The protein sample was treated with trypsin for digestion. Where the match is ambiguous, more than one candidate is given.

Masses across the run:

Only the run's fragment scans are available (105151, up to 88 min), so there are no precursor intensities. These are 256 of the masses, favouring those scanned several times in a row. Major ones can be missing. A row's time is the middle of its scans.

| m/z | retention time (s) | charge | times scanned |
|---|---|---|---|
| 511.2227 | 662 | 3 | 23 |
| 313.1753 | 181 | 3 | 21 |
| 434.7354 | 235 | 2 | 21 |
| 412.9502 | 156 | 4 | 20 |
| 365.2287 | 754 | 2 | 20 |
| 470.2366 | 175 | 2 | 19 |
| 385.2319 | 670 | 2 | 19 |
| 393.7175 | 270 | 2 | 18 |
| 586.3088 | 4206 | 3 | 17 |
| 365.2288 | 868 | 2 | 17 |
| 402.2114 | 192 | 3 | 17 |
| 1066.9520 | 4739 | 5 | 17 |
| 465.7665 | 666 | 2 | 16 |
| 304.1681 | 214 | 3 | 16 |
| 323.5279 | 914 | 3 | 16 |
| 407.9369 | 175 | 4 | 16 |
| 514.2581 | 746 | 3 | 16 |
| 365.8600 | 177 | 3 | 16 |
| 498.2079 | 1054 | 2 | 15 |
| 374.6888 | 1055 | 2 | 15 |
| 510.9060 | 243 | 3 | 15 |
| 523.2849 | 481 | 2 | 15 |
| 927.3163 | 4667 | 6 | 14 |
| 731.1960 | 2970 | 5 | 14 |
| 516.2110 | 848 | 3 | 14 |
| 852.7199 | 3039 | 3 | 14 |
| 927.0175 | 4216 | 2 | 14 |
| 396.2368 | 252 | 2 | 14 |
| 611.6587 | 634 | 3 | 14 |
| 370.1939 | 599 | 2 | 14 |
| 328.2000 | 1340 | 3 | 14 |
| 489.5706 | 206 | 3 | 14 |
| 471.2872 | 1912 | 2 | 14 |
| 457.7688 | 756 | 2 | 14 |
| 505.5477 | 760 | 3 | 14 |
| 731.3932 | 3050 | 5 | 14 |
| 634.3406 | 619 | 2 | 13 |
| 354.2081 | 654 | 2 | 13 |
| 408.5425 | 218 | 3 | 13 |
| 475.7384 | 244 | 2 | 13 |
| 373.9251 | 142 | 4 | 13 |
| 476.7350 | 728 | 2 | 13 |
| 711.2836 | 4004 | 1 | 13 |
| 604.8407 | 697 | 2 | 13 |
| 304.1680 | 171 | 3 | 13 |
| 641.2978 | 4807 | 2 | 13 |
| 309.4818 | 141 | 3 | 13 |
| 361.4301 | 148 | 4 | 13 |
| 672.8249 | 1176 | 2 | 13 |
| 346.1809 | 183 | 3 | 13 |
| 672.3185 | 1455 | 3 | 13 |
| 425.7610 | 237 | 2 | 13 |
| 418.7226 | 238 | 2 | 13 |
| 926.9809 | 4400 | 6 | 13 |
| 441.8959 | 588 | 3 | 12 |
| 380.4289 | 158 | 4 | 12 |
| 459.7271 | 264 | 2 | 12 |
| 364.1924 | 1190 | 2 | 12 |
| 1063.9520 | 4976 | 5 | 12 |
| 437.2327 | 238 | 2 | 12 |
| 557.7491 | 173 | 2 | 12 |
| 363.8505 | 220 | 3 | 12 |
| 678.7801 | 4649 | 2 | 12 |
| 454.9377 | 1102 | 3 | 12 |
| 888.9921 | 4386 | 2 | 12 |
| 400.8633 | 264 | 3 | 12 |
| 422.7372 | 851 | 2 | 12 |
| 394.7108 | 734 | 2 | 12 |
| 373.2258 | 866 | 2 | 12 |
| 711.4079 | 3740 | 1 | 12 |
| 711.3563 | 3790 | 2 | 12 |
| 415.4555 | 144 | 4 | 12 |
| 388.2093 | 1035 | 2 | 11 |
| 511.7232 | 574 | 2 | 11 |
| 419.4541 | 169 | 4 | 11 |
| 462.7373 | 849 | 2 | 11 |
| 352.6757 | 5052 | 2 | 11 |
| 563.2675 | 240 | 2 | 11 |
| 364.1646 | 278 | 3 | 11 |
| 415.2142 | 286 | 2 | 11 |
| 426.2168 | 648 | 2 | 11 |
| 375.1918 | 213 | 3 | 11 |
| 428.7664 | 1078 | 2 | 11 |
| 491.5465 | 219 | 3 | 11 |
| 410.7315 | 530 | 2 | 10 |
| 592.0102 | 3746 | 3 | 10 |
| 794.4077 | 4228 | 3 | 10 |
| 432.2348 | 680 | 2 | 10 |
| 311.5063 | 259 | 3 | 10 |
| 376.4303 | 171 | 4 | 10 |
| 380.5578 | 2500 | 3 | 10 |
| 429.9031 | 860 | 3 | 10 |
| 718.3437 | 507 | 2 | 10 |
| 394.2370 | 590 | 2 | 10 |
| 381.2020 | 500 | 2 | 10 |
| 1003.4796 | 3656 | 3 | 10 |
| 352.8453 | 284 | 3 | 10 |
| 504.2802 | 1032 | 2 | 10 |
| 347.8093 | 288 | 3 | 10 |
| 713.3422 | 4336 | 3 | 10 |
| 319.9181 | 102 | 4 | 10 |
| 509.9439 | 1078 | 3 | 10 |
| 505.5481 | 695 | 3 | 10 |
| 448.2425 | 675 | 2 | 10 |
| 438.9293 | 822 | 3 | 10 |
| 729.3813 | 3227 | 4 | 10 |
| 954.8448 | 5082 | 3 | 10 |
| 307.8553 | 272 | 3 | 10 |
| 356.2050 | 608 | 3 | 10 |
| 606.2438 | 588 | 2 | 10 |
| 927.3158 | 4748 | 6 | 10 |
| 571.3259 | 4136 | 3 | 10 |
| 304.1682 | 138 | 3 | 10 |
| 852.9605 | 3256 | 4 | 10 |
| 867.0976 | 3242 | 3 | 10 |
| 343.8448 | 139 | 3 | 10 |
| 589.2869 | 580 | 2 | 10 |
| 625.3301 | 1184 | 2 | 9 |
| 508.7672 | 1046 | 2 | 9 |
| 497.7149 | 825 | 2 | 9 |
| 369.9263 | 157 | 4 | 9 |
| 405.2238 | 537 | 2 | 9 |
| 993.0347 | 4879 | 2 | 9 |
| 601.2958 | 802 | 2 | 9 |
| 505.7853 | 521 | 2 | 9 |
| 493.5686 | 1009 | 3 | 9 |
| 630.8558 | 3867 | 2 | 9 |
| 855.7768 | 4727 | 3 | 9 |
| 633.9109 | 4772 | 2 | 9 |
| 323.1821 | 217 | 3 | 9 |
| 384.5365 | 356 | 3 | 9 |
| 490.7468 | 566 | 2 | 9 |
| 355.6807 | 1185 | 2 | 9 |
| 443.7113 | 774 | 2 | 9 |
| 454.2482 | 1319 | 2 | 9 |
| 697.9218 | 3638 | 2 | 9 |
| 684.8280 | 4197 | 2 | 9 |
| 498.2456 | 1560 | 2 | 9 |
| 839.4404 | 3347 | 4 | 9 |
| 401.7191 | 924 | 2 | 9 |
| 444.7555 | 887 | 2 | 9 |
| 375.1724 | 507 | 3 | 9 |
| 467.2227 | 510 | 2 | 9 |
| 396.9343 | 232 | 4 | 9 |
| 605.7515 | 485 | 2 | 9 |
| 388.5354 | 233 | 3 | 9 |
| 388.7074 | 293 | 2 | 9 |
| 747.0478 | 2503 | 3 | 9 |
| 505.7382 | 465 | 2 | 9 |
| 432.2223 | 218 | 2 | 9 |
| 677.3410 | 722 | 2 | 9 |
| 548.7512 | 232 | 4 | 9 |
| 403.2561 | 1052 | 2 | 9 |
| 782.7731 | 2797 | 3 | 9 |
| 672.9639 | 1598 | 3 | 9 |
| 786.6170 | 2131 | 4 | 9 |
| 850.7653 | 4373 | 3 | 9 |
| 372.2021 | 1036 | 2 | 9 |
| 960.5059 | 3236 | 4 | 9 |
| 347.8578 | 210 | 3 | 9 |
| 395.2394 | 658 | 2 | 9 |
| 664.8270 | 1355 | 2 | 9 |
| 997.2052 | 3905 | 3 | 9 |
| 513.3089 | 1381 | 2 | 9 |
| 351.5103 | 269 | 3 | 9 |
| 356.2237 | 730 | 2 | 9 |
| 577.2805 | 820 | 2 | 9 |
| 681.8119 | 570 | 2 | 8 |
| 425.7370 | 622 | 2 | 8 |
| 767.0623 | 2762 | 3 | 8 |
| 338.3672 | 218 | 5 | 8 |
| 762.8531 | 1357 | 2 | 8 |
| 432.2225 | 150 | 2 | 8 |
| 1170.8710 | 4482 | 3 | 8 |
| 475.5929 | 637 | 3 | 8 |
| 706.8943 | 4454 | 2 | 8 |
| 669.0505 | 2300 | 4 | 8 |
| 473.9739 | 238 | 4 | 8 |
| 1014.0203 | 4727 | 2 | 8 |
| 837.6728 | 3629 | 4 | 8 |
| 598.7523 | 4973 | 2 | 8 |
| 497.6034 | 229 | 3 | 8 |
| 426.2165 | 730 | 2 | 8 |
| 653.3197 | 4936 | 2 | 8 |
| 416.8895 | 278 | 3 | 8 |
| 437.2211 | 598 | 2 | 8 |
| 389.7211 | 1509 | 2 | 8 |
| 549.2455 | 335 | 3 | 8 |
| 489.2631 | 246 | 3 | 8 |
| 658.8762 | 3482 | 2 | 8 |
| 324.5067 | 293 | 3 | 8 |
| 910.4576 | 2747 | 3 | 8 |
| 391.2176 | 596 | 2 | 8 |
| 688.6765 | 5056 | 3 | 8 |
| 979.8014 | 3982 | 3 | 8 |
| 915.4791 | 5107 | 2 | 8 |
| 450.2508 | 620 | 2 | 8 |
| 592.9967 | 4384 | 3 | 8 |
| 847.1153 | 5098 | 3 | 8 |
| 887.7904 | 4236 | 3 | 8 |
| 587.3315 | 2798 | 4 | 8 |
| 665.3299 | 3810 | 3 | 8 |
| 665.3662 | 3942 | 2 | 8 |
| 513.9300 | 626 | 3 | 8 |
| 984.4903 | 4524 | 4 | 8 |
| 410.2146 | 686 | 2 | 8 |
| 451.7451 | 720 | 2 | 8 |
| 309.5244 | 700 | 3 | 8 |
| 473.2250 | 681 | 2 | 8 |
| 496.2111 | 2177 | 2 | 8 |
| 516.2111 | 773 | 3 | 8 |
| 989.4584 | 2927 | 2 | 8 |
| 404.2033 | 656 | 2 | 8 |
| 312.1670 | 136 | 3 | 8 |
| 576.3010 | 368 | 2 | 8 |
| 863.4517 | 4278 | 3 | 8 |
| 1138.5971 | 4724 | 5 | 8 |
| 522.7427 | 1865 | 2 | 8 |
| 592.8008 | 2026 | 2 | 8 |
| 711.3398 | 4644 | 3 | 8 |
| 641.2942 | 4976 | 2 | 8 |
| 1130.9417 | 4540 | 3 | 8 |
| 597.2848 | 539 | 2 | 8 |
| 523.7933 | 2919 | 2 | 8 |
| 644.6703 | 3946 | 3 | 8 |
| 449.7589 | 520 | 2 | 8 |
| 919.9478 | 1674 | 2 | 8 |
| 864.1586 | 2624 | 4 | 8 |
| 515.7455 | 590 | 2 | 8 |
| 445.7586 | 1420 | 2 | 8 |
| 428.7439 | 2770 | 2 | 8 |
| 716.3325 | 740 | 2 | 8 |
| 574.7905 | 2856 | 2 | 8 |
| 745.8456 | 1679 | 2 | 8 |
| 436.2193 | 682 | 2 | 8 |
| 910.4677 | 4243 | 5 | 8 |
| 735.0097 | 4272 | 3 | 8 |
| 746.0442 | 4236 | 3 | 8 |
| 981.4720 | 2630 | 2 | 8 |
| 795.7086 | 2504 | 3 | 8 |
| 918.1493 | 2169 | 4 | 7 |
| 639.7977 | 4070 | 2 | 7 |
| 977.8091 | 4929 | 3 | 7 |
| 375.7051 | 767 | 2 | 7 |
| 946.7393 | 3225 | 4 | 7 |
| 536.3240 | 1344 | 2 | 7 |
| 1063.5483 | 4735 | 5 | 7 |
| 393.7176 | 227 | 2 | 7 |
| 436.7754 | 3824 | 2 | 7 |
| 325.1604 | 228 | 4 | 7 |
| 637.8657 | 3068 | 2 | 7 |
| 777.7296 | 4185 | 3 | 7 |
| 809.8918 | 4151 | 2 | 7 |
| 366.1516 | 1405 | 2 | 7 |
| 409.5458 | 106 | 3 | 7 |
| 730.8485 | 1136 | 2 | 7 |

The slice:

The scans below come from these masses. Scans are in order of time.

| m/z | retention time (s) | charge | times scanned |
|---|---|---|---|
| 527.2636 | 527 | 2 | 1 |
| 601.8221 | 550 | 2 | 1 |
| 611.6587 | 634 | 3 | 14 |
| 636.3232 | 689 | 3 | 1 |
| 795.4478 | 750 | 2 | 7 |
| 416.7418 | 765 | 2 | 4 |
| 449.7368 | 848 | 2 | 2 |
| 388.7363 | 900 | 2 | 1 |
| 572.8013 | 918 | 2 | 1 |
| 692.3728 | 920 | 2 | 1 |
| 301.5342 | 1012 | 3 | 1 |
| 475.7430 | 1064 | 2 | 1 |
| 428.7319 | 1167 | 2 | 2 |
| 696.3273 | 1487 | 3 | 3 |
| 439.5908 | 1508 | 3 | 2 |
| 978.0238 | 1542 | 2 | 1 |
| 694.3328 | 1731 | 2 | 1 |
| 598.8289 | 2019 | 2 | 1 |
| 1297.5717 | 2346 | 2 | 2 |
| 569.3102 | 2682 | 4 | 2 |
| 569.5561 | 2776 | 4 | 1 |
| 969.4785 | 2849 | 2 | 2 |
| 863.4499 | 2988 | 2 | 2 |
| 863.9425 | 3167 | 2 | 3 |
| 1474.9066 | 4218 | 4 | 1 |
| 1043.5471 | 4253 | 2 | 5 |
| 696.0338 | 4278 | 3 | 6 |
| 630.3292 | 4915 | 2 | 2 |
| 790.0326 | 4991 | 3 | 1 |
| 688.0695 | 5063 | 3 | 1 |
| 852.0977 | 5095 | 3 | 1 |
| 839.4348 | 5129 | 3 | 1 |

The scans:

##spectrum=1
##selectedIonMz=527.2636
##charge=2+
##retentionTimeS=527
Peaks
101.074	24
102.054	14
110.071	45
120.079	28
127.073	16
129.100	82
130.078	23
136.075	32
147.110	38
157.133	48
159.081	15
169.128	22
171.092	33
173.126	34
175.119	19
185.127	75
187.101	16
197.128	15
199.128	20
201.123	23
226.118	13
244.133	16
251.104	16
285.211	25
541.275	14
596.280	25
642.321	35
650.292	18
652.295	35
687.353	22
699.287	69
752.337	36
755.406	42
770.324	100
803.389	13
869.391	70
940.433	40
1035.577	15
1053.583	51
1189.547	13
Assignment: IAVACSGGGYR
Conf.: 0.99
Labelled peaks: y1 = 175.119, y6 = 596.280, y7 = 699.287, y8 = 770.324, y9 = 869.391, y10 = 940.433, b2 = 185.127, a2 = 157.133, Y immonium = 136.075

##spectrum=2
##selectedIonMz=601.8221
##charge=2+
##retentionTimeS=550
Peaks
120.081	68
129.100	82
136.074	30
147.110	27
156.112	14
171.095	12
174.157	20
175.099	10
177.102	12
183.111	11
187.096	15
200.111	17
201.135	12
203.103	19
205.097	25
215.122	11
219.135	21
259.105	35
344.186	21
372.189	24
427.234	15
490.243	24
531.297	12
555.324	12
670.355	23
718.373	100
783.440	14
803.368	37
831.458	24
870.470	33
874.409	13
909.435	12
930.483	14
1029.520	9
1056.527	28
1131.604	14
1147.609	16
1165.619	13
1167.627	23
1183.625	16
Assignment: KNQLDTNGRR selected as M+1
Conf.: 0.35
Labelled peaks: y6 = 718.373, y7 = 831.458, y9-NH3 = 1056.527

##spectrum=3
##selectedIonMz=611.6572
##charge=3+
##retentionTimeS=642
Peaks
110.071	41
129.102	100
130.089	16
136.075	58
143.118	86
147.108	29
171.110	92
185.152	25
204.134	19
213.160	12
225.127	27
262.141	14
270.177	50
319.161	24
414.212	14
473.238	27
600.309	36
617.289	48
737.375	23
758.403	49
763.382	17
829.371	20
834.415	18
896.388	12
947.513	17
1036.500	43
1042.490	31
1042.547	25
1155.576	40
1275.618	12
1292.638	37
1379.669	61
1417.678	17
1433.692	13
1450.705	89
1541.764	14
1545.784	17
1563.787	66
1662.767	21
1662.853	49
Assignment: AVVLASHLGRPN[Deamidated]GSPNDK
Conf.: 0.98
Labelled peaks: y2 = 262.141, y4 = 473.238, y6 = 617.289, y8 = 829.371, y10 = 1042.490, y11 = 1155.576, y12 = 1292.638, y13 = 1379.669, y14 = 1450.705, y15 = 1563.787, y16 = 1662.853, b2 = 171.110, b3 = 270.177, y1-H2O = 129.102, y12-NH3 = 1275.618, y14-NH3 = 1433.692, y15-H2O = 1545.784, a2 = 143.118, internal VL = 213.160, H immonium = 110.071

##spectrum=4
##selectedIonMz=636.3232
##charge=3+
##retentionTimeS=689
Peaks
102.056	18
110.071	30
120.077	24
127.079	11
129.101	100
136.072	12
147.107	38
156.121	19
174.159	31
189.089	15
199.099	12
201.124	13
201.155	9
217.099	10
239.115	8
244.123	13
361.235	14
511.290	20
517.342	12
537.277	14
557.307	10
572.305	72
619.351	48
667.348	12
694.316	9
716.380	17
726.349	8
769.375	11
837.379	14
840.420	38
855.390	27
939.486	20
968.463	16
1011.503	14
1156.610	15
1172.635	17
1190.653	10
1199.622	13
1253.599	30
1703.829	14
Assignment: HTLTGESELVAEQHEVK
Conf.: 0.90
Labelled peaks: y6 = 769.375, y7 = 840.420, y8 = 939.486, b2 = 239.115, b7 = 726.349, b8 = 855.390, b9 = 968.463, y1-H2O = 129.101, b8-H2O = 837.379, E immonium = 102.056, H immonium = 110.071

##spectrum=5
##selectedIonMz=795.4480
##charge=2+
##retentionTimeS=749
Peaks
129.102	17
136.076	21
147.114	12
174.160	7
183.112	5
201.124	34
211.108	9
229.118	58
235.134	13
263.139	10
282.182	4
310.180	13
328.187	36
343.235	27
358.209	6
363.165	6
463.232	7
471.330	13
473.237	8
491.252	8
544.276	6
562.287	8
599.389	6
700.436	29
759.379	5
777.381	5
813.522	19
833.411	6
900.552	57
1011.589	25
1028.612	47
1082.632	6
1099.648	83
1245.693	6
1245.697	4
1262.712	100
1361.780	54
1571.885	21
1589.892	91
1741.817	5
Assignment: EVVYAQSITQKPVK
Conf.: 0.99
Labelled peaks: y1 = 147.114, y3 = 343.235, y4 = 471.330, y5 = 599.389, y6 = 700.436, y7 = 813.522, y8 = 900.552, y9 = 1028.612, y10 = 1099.648, y11 = 1262.712, y12 = 1361.780, b2 = 229.118, b3 = 328.187, b4 = 491.252, b5 = 562.287, b7 = 777.381, y1-H2O = 129.102, y9-NH3 = 1011.589, y10-NH3 = 1082.632, y11-NH3 = 1245.693, b2-H2O = 211.108, b3-H2O = 310.180, b4-H2O = 473.237, b5-H2O = 544.276, a2 = 201.124, precursor = 1589.892, internal VY = 263.139, internal TQK = 358.209, internal YAQ = 363.165, Y immonium = 136.076

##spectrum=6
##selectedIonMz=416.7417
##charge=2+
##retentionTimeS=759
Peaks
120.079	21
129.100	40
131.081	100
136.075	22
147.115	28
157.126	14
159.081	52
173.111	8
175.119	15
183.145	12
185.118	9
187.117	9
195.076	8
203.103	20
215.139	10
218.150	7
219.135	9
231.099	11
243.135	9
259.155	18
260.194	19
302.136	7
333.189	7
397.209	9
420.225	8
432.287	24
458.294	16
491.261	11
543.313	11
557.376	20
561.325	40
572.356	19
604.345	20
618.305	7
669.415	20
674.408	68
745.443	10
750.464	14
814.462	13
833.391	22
Assignment: SALETALK
Conf.: 0.99
Labelled peaks: y1 = 147.115, y2 = 260.194, y4 = 432.287, y5 = 561.325, y6 = 674.408, y7 = 745.443, y5-H2O = 543.313, a2 = 131.081, internal ETA = 302.136

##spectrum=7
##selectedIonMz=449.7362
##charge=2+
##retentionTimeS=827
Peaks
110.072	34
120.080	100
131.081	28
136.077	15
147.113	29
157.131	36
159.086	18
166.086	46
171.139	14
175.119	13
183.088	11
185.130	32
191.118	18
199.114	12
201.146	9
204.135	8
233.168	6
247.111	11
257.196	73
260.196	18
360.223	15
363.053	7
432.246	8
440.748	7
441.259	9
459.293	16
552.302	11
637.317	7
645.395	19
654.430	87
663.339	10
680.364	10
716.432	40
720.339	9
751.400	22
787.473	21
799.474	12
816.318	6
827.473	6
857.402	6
Assignment: FAQYELK
Conf.: 0.99
Labelled peaks: y1 = 147.113, y2 = 260.196, y4 = 552.302, y5 = 680.364, y6 = 751.400, y5-NH3 = 663.339, a2 = 191.118, F immonium = 120.080, Y immonium = 136.077

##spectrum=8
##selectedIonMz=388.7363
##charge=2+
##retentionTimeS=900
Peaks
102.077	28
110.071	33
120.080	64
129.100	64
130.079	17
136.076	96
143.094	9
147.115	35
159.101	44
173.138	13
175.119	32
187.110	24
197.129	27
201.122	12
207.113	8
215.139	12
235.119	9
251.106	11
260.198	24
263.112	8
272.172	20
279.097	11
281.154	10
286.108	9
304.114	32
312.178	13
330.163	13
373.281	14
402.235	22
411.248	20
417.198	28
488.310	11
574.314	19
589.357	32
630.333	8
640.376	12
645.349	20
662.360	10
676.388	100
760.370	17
Assignment: VSTDLLK selected as M+1
Conf.: 0.90
Labelled peaks: y1 = 147.115, y2 = 260.198, y3 = 373.281, y4 = 488.310, y5 = 589.357, y6 = 676.388, b2 = 187.110, internal STD = 304.114, internal STDL = 417.198

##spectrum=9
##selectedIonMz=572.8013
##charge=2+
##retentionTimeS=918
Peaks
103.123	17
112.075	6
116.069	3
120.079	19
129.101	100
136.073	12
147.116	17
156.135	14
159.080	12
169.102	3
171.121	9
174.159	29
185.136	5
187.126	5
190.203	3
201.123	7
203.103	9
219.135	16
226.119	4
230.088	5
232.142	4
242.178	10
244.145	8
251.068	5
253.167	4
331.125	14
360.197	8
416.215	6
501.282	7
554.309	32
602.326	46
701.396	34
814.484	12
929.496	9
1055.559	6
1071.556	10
Assignment: TGGDLVLEQGR
Conf.: 0.99
Labelled peaks: y2 = 232.142, y3 = 360.197, y5 = 602.326, y6 = 701.396, y7 = 814.484, y8 = 929.496, b2 = 159.080, b4 = 331.125

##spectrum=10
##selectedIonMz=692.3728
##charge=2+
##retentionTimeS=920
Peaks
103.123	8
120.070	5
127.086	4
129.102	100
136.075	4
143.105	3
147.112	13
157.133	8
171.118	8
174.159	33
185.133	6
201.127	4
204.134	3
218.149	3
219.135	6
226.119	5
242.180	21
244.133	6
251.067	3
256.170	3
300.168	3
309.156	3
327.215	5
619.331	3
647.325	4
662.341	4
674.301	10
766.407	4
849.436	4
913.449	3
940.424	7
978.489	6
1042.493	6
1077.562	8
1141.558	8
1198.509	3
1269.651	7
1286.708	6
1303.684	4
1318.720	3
Assignment: LKVEM[Oxidation]FATSAAAK selected as M+1
Conf.: 0.90
Labelled peaks: y1 = 147.112, y2 = 218.149, y7 = 619.331, y8 = 766.407, y9 = 913.449, y10 = 1042.493, y11 = 1141.558, y12 = 1269.651, y1-H2O = 129.102, y2-NH3 = 201.127, y10-CH4SO = 978.489, y11-CH4SO = 1077.562

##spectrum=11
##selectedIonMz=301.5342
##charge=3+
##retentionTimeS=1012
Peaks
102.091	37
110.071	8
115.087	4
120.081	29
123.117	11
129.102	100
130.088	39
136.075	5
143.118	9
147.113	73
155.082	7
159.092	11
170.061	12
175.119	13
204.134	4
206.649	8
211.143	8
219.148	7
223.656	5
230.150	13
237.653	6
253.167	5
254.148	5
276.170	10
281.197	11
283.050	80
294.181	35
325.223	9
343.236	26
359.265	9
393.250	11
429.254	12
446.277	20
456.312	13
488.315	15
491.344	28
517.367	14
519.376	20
Assignment: KFLGPIVK selected as M+1
Conf.: 0.95
Labelled peaks: y1 = 147.113, y3 = 359.265, y4 = 456.312, b2 = 276.170, b4 = 446.277, y1-H2O = 129.102, y1-NH3 = 130.088, b4-NH3 = 429.254, F immonium = 120.081

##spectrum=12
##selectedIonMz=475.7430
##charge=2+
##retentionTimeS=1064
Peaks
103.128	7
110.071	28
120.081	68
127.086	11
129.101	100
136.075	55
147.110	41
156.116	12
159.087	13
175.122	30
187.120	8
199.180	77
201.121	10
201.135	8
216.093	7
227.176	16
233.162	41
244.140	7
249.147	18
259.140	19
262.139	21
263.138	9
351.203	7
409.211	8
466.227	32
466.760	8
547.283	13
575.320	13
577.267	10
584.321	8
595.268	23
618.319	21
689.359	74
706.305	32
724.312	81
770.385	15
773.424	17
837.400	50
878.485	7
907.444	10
Assignment: LLEEGFDK
Conf.: 0.99
Labelled peaks: y2 = 262.139, y3 = 409.211, y4 = 466.227, y5 = 595.268, y6 = 724.312, y7 = 837.400, b2 = 227.176, b6 = 689.359, y1-H2O = 129.101, y5-H2O = 577.267, y6-H2O = 706.305, a2 = 199.180, F immonium = 120.081

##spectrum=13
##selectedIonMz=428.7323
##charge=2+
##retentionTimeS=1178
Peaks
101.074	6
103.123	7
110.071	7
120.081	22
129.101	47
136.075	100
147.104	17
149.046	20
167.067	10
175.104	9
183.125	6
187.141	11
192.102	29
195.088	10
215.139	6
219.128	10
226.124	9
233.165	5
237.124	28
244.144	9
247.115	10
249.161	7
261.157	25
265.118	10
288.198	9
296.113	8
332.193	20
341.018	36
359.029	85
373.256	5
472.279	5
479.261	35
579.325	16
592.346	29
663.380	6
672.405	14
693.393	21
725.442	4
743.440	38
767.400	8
Assignment: YTIFANK
Conf.: 0.99
Labelled peaks: y2 = 261.157, y3 = 332.193, y4 = 479.261, y5 = 592.346, y6 = 693.393, b2 = 265.118, y1-H2O = 129.101, a2 = 237.124, F immonium = 120.081, Y immonium = 136.075

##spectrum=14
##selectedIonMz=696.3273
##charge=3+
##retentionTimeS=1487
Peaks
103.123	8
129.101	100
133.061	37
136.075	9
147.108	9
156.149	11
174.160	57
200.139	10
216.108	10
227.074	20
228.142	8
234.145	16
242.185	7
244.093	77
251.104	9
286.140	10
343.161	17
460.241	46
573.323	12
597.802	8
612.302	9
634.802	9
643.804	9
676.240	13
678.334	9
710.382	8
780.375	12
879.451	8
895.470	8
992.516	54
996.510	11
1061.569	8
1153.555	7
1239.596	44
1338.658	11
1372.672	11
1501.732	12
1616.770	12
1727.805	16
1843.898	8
Assignment: DQVQDYVDQTNAHLPESK
Conf.: 0.99
Labelled peaks: y2 = 234.145, y4 = 460.241, y5 = 573.323, y6 = 710.382, y8 = 895.470, y9 = 996.510, y11 = 1239.596, y12 = 1338.658, y13 = 1501.732, y14 = 1616.770, y16 = 1843.898, b2 = 244.093, b3 = 343.161, y1-H2O = 129.101, y15-NH3 = 1727.805, Y immonium = 136.075

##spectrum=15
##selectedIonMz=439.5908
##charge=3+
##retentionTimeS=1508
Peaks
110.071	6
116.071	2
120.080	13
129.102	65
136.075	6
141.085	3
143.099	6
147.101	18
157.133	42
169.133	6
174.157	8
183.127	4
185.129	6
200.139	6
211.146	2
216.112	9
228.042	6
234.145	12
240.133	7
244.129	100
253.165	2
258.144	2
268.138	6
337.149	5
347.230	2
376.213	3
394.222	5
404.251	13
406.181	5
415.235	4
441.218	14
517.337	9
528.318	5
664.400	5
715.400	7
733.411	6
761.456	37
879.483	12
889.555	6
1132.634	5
Assignment: ALNEKPFIGLSK
Conf.: 0.99
Labelled peaks: y2 = 234.145, y3 = 347.230, y4 = 404.251, y5 = 517.337, y6 = 664.400, y7 = 761.456, y8 = 889.555, y10 = 1132.634, b2 = 185.129, y1-H2O = 129.102, a2 = 157.133, internal GLS-H2O = 240.133, internal GLS = 258.144, internal PFIG = 415.235, internal PFIGL = 528.318, F immonium = 120.080

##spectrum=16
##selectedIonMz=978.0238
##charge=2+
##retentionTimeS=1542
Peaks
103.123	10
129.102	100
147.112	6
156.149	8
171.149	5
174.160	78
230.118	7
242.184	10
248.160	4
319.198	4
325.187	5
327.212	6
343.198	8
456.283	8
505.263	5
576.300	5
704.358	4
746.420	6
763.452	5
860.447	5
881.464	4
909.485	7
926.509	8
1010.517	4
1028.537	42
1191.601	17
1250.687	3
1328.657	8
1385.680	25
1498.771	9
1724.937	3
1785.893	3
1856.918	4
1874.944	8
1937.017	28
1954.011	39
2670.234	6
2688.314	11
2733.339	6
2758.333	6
Assignment: QTILIGHYPAGVQAGEATK selected as M+1
Conf.: 0.99
Labelled peaks: y1 = 147.112, y2 = 248.160, y3 = 319.198, y5 = 505.263, y6 = 576.300, y7 = 704.358, y9 = 860.447, y11 = 1028.537, y12 = 1191.601, y13 = 1328.657, y14 = 1385.680, y15 = 1498.771, y17 = 1724.937, b3 = 343.198, b4 = 456.283, b7 = 763.452, b8 = 926.509, b12 = 1250.687, y1-H2O = 129.102, y11-H2O = 1010.517, b3-H2O = 325.187, b7-NH3 = 746.420, b8-NH3 = 909.485

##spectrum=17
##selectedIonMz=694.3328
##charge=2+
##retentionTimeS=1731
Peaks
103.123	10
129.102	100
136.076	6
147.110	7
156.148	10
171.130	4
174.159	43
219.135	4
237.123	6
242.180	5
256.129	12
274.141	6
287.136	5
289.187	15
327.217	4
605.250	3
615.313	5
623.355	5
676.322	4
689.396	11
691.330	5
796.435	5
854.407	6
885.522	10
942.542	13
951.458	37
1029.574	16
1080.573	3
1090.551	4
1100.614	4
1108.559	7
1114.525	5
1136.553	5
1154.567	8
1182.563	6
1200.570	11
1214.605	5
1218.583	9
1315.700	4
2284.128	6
Assignment: TATYPYWDAATK
Conf.: 0.90
Labelled peaks: y1 = 147.110, y7 = 854.407, y8 = 951.458, y9 = 1114.525, b3 = 274.141, y1-H2O = 129.102, b3-H2O = 256.129, Y immonium = 136.076

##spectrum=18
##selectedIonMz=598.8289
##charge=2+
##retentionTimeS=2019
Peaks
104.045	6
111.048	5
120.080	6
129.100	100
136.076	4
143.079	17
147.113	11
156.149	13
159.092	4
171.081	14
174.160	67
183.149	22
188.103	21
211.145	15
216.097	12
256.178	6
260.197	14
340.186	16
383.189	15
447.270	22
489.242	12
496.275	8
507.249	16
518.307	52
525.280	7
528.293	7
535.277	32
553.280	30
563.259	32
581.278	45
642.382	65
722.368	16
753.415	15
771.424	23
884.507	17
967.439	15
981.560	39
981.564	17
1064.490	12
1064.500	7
Assignment: NTPLEPGLDLK
Conf.: 0.99
Labelled peaks: y1 = 147.113, y2 = 260.197, y6 = 642.382, y7 = 771.424, y8 = 884.507, y9 = 981.560, b2 = 216.097, y1-H2O = 129.100, y7-H2O = 753.415, a2 = 188.103, internal PLE = 340.186, internal PGLD = 383.189, internal PGLDL = 496.275

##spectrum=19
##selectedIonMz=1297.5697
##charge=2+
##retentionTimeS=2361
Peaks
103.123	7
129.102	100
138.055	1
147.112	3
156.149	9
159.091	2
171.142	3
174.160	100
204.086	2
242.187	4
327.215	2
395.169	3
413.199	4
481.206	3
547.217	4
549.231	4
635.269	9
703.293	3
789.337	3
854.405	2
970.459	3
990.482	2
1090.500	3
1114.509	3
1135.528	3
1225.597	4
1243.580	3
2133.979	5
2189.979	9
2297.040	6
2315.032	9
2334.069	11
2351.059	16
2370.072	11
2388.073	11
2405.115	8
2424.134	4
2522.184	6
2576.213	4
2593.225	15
Assignment: unassigned

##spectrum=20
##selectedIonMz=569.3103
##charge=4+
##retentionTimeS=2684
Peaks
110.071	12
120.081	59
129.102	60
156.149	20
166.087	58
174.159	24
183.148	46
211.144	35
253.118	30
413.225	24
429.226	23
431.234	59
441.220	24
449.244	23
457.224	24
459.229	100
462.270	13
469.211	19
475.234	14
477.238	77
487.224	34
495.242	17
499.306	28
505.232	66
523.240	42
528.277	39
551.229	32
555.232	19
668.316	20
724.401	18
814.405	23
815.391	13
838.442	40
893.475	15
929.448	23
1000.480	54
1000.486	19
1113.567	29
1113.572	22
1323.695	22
Assignment: KDGGLGPVNIPLIADTNHSLSR
Conf.: 0.90
Labelled peaks: y4 = 462.270, y7 = 814.405, y8 = 929.448, y9 = 1000.480, y10 = 1113.567, y12 = 1323.695, b6 = 528.277, b8 = 724.401, b9 = 838.442, y17-H2O++ = 893.475, H immonium = 110.071

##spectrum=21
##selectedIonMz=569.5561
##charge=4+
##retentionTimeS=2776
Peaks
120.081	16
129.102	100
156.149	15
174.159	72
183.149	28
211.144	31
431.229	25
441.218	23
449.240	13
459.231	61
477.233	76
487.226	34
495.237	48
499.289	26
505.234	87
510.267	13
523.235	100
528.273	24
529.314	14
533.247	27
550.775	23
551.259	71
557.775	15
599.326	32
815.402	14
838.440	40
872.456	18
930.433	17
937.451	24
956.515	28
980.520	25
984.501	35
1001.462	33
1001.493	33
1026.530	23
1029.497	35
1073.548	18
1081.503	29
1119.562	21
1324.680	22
Compared with scan 20, this peptide measures about 0.98 Da heavier. Recurring here: that scan's b6 and b9. Moved by the same mass: that scan's y7 to 815.402, y8 to 930.433, y9 to 1001.462, y12 to 1324.680.
Assignment: KDGGLGPVNIPLIADTN[Deamidated]HSLSR
Conf.: 0.85
Labelled peaks: y5 = 599.326, y7 = 815.402, y8 = 930.433, y9 = 1001.462, y10++ = 557.775, y12 = 1324.680, b6 = 528.273, b9 = 838.440, b6-H2O = 510.267

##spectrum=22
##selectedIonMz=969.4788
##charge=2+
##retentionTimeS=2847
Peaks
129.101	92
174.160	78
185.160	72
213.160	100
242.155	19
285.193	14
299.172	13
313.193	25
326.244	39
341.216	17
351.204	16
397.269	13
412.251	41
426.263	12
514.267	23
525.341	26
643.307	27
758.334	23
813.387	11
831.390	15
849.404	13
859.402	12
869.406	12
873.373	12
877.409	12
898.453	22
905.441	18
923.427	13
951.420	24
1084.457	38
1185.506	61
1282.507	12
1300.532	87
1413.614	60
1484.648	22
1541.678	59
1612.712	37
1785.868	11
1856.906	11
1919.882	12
Assignment: VIIAGALDTNPDDEYGFK
Conf.: 0.98
Labelled peaks: y3 = 351.204, y4 = 514.267, y5 = 643.307, y6 = 758.334, y9 = 1084.457, y10 = 1185.506, y11 = 1300.532, y12 = 1413.614, y13 = 1484.648, y14 = 1541.678, y15 = 1612.712, b2 = 213.160, b3 = 326.244, b6 = 525.341, y1-H2O = 129.101

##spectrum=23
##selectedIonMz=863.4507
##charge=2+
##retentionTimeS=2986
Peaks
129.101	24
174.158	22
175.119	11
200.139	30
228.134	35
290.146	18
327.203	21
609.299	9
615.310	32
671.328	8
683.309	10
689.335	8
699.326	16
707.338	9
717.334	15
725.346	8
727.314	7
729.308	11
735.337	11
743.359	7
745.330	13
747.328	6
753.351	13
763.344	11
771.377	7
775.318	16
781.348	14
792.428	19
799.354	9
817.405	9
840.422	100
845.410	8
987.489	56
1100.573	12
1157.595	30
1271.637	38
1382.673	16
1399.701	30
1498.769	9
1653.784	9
Assignment: NLVQNGLFPQPLDDR
Conf.: 0.99
Labelled peaks: y1 = 175.119, y2 = 290.146, y5 = 615.310, y7 = 840.422, y8 = 987.489, y9 = 1100.573, y10 = 1157.595, y11 = 1271.637, y12 = 1399.701, y13 = 1498.769, b2 = 228.134, b3 = 327.203, y12-NH3 = 1382.673, b6-NH3 = 609.299, a2 = 200.139

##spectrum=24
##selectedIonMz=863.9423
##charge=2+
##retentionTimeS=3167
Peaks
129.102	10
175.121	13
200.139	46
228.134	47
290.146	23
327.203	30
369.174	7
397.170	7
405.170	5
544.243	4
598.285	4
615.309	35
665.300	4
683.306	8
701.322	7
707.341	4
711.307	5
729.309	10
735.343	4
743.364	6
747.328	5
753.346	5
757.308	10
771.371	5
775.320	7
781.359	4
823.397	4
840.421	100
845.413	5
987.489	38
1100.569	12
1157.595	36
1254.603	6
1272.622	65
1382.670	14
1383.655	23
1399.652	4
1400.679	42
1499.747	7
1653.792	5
Compared with scan 23, this peptide measures about 0.98 Da heavier. Shared peaks include scan 23's b3, y1, y2, y5, y7, y8, y9 and y10. Shifted by that mass: that scan's y11 to 1272.622, y12 to 1400.679, y13 to 1499.747.
Assignment: NLVQN[Deamidated]GLFPQPLDDR
Conf.: 0.99
Labelled peaks: y1 = 175.121, y2 = 290.146, y3 = 405.170, y5 = 615.309, y6 = 743.364, y7 = 840.421, y8 = 987.489, y9 = 1100.569, y10 = 1157.595, y11 = 1272.622, y12 = 1400.679, y13 = 1499.747, b2 = 228.134, b3 = 327.203, y5-NH3 = 598.285, y7-NH3 = 823.397, y11-H2O = 1254.603, y12-H2O = 1382.670, y12-NH3 = 1383.655, a2 = 200.139

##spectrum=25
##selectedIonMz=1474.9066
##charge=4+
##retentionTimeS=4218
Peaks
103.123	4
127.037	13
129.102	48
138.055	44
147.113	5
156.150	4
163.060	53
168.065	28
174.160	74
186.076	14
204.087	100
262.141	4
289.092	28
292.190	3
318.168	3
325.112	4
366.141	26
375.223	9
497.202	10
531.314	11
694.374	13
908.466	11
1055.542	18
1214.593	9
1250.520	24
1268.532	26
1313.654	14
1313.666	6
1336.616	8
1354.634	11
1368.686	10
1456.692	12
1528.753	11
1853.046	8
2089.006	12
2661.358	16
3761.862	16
Assignment: no confident match

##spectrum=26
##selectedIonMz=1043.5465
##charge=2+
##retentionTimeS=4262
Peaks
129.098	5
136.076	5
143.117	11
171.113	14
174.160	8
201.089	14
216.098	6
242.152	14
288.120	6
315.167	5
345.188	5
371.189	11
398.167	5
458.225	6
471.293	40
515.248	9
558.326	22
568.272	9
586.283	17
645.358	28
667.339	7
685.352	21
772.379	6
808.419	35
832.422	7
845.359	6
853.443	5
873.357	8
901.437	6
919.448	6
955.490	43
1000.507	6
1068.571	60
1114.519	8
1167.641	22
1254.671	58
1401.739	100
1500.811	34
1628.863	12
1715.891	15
Assignment: AVAESQVFSVLFYSSPNLK
Conf.: 0.99
Labelled peaks: y4 = 471.293, y5 = 558.326, y6 = 645.358, y7 = 808.419, y8 = 955.490, y9 = 1068.571, y10 = 1167.641, y11 = 1254.671, y12 = 1401.739, y13 = 1500.811, y14 = 1628.863, y15 = 1715.891, b2 = 171.113, b3 = 242.152, b4 = 371.189, b5 = 458.225, b6 = 586.283, b7 = 685.352, b8 = 832.422, b9 = 919.448, b6-H2O = 568.272, b7-H2O = 667.339, b9-H2O = 901.437, b10-H2O = 1000.507, a2 = 143.117, internal AE = 201.089, internal SQ = 216.098, internal AES = 288.120, internal SQV = 315.167, Y immonium = 136.076

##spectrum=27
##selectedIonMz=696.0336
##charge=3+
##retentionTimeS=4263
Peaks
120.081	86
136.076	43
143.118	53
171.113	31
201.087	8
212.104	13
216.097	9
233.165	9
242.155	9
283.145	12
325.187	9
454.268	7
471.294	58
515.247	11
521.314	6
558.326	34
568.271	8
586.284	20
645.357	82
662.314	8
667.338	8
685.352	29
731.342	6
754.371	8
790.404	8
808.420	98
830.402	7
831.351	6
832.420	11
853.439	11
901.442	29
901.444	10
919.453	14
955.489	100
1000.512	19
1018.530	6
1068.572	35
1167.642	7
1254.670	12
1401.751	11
The same neutral mass as scan 26, at another charge and at about the same time. The peaks in common include that scan's y5, y6, y7, y8, y9, y10, y11 and y12.
Assignment: AVAESQVFSVLFYSSPNLK
Conf.: 0.99
Labelled peaks: y4 = 471.294, y5 = 558.326, y6 = 645.357, y7 = 808.420, y8 = 955.489, y9 = 1068.572, y10 = 1167.642, y11 = 1254.670, y12 = 1401.751, b2 = 171.113, b6 = 586.284, b7 = 685.352, b8 = 832.420, b9 = 919.453, b10 = 1018.530, y4-NH3 = 454.268, y7-H2O = 790.404, b6-H2O = 568.271, b7-H2O = 667.338, b9-H2O = 901.442, b10-H2O = 1000.512, a2 = 143.118, internal AE = 201.087, internal PN = 212.104, internal SQ = 216.097, internal PNL = 325.187, F immonium = 120.081, Y immonium = 136.076

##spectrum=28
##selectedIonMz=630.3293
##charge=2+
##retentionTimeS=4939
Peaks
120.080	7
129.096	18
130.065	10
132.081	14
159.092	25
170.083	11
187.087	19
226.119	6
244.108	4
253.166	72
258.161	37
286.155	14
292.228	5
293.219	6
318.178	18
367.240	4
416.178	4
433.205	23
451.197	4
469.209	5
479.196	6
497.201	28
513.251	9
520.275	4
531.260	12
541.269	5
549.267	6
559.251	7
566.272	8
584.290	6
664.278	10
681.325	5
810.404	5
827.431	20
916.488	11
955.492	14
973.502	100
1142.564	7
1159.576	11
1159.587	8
Assignment: WVGDGPIATTNK selected as M+1
Conf.: 0.40
Labelled peaks: y9 = 916.488, y10 = 973.502, b2 = 286.155, y10-H2O = 955.492, a2 = 258.161, W immonium = 159.092

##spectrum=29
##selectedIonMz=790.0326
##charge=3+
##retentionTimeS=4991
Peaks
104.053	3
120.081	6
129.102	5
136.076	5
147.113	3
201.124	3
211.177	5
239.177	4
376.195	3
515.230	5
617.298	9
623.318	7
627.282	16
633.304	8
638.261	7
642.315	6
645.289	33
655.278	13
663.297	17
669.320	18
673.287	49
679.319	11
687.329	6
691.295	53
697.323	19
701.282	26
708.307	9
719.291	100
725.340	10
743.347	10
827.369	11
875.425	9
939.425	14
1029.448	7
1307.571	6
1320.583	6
Assignment: DHDLFAQMAVDAITTVM[Oxidation]DSNR selected as M+2
Conf.: 0.80
Labelled peaks: y3 = 376.195, y5 = 638.261, y8 = 939.425, y12++ = 669.320, b7 = 827.369, b9 = 1029.448, b9++ = 515.230, y8-CH4SO = 875.425, M immonium = 104.053, F immonium = 120.081

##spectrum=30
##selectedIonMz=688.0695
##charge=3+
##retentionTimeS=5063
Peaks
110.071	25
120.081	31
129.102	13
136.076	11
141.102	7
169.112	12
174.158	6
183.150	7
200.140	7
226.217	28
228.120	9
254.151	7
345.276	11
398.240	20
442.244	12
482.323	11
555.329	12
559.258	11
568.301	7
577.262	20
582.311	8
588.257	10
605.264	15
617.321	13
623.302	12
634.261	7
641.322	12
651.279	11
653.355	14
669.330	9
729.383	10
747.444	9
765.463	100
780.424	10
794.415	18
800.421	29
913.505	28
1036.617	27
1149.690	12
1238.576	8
Assignment: APIEELFIIGTLPILHGTK
Conf.: 0.90
Labelled peaks: y4 = 442.244, y5 = 555.329, y7 = 765.463, y10 = 1036.617, y11 = 1149.690, b6 = 653.355, b7 = 800.421, b8 = 913.505, y1-H2O = 129.102, y7-H2O = 747.444, a2 = 141.102, internal PIEEL = 582.311, internal PIEELF = 729.383, H immonium = 110.071, F immonium = 120.081

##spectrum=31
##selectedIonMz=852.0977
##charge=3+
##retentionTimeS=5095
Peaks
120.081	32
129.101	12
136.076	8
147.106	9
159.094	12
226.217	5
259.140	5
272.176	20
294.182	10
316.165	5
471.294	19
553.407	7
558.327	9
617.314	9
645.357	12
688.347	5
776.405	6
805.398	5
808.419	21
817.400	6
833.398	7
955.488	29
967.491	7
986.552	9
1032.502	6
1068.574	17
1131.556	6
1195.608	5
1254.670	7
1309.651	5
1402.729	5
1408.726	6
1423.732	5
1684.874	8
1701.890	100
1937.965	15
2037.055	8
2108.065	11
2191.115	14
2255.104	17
Assignment: unidentified

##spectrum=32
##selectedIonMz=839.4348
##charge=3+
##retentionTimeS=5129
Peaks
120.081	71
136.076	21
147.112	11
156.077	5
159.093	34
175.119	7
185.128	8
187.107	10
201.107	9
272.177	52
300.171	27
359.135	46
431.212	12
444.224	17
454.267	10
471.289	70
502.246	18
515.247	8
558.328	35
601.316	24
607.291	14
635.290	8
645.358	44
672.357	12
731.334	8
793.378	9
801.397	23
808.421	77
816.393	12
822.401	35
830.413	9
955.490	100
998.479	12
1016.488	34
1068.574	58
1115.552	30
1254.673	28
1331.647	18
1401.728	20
Compared with scan 27, the neutral mass is about 430.20 Da heavier. Shared peaks include scan 27's y4, y5, y6, y7, y8, y9 and y11. Shifted by that mass: scan 27's b2 to 601.316 (b5 here), b6 to 1016.488 (b9 here), b7 to 1115.552 (b10 here).
Assignment: WIMAVAESQVFSVLFYSSPNLK
Conf.: 0.99
Labelled peaks: y1 = 147.112, y4 = 471.289, y5 = 558.328, y6 = 645.358, y7 = 808.421, y8 = 955.490, y9 = 1068.574, y11 = 1254.673, b2 = 300.171, b3 = 431.212, b4 = 502.246, b5 = 601.316, b6 = 672.357, b7 = 801.397, b9 = 1016.488, b10 = 1115.552, y4-NH3 = 454.267, b9-H2O = 998.479, b12-H2O = 1331.647, a2 = 272.177, internal SV = 187.107, F immonium = 120.081, Y immonium = 136.076, W immonium = 159.093

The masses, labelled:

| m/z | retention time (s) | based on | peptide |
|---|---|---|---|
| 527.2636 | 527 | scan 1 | IAVACSGGGYR |
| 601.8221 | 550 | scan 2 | KNQLDTNGRR selected as M+1 (only a guess) |
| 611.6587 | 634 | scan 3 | AVVLASHLGRPN[Deamidated]GSPNDK |
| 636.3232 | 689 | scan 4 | HTLTGESELVAEQHEVK |
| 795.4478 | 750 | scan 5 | EVVYAQSITQKPVK |
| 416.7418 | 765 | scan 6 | SALETALK |
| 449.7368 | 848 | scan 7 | FAQYELK |
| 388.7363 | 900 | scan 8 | VSTDLLK selected as M+1 |
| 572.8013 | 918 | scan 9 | TGGDLVLEQGR |
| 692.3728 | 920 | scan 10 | LKVEM[Oxidation]FATSAAAK selected as M+1 |
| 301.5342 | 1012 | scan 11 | KFLGPIVK selected as M+1 |
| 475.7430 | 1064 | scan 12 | LLEEGFDK |
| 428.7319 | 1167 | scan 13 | YTIFANK |
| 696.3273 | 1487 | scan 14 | DQVQDYVDQTNAHLPESK |
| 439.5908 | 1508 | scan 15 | ALNEKPFIGLSK |
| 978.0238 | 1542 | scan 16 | QTILIGHYPAGVQAGEATK selected as M+1 |
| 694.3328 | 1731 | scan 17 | TATYPYWDAATK |
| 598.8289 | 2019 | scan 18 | NTPLEPGLDLK |
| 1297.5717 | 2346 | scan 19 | no label |
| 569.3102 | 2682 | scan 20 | KDGGLGPVNIPLIADTNHSLSR |
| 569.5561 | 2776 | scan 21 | KDGGLGPVNIPLIADTN[Deamidated]HSLSR |
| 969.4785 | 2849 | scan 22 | VIIAGALDTNPDDEYGFK |
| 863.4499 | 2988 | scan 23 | NLVQNGLFPQPLDDR |
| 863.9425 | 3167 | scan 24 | NLVQN[Deamidated]GLFPQPLDDR |
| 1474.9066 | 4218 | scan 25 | no label |
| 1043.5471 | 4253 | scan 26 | AVAESQVFSVLFYSSPNLK |
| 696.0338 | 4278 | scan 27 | AVAESQVFSVLFYSSPNLK |
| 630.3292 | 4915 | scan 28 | WVGDGPIATTNK selected as M+1 (only a guess) |
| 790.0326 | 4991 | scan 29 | DHDLFAQMAVDAITTVM[Oxidation]DSNR selected as M+2 (uncertain) |
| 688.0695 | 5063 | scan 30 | APIEELFIIGTLPILHGTK |
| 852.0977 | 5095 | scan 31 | no label |
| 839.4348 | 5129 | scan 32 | WIMAVAESQVFSVLFYSSPNLK |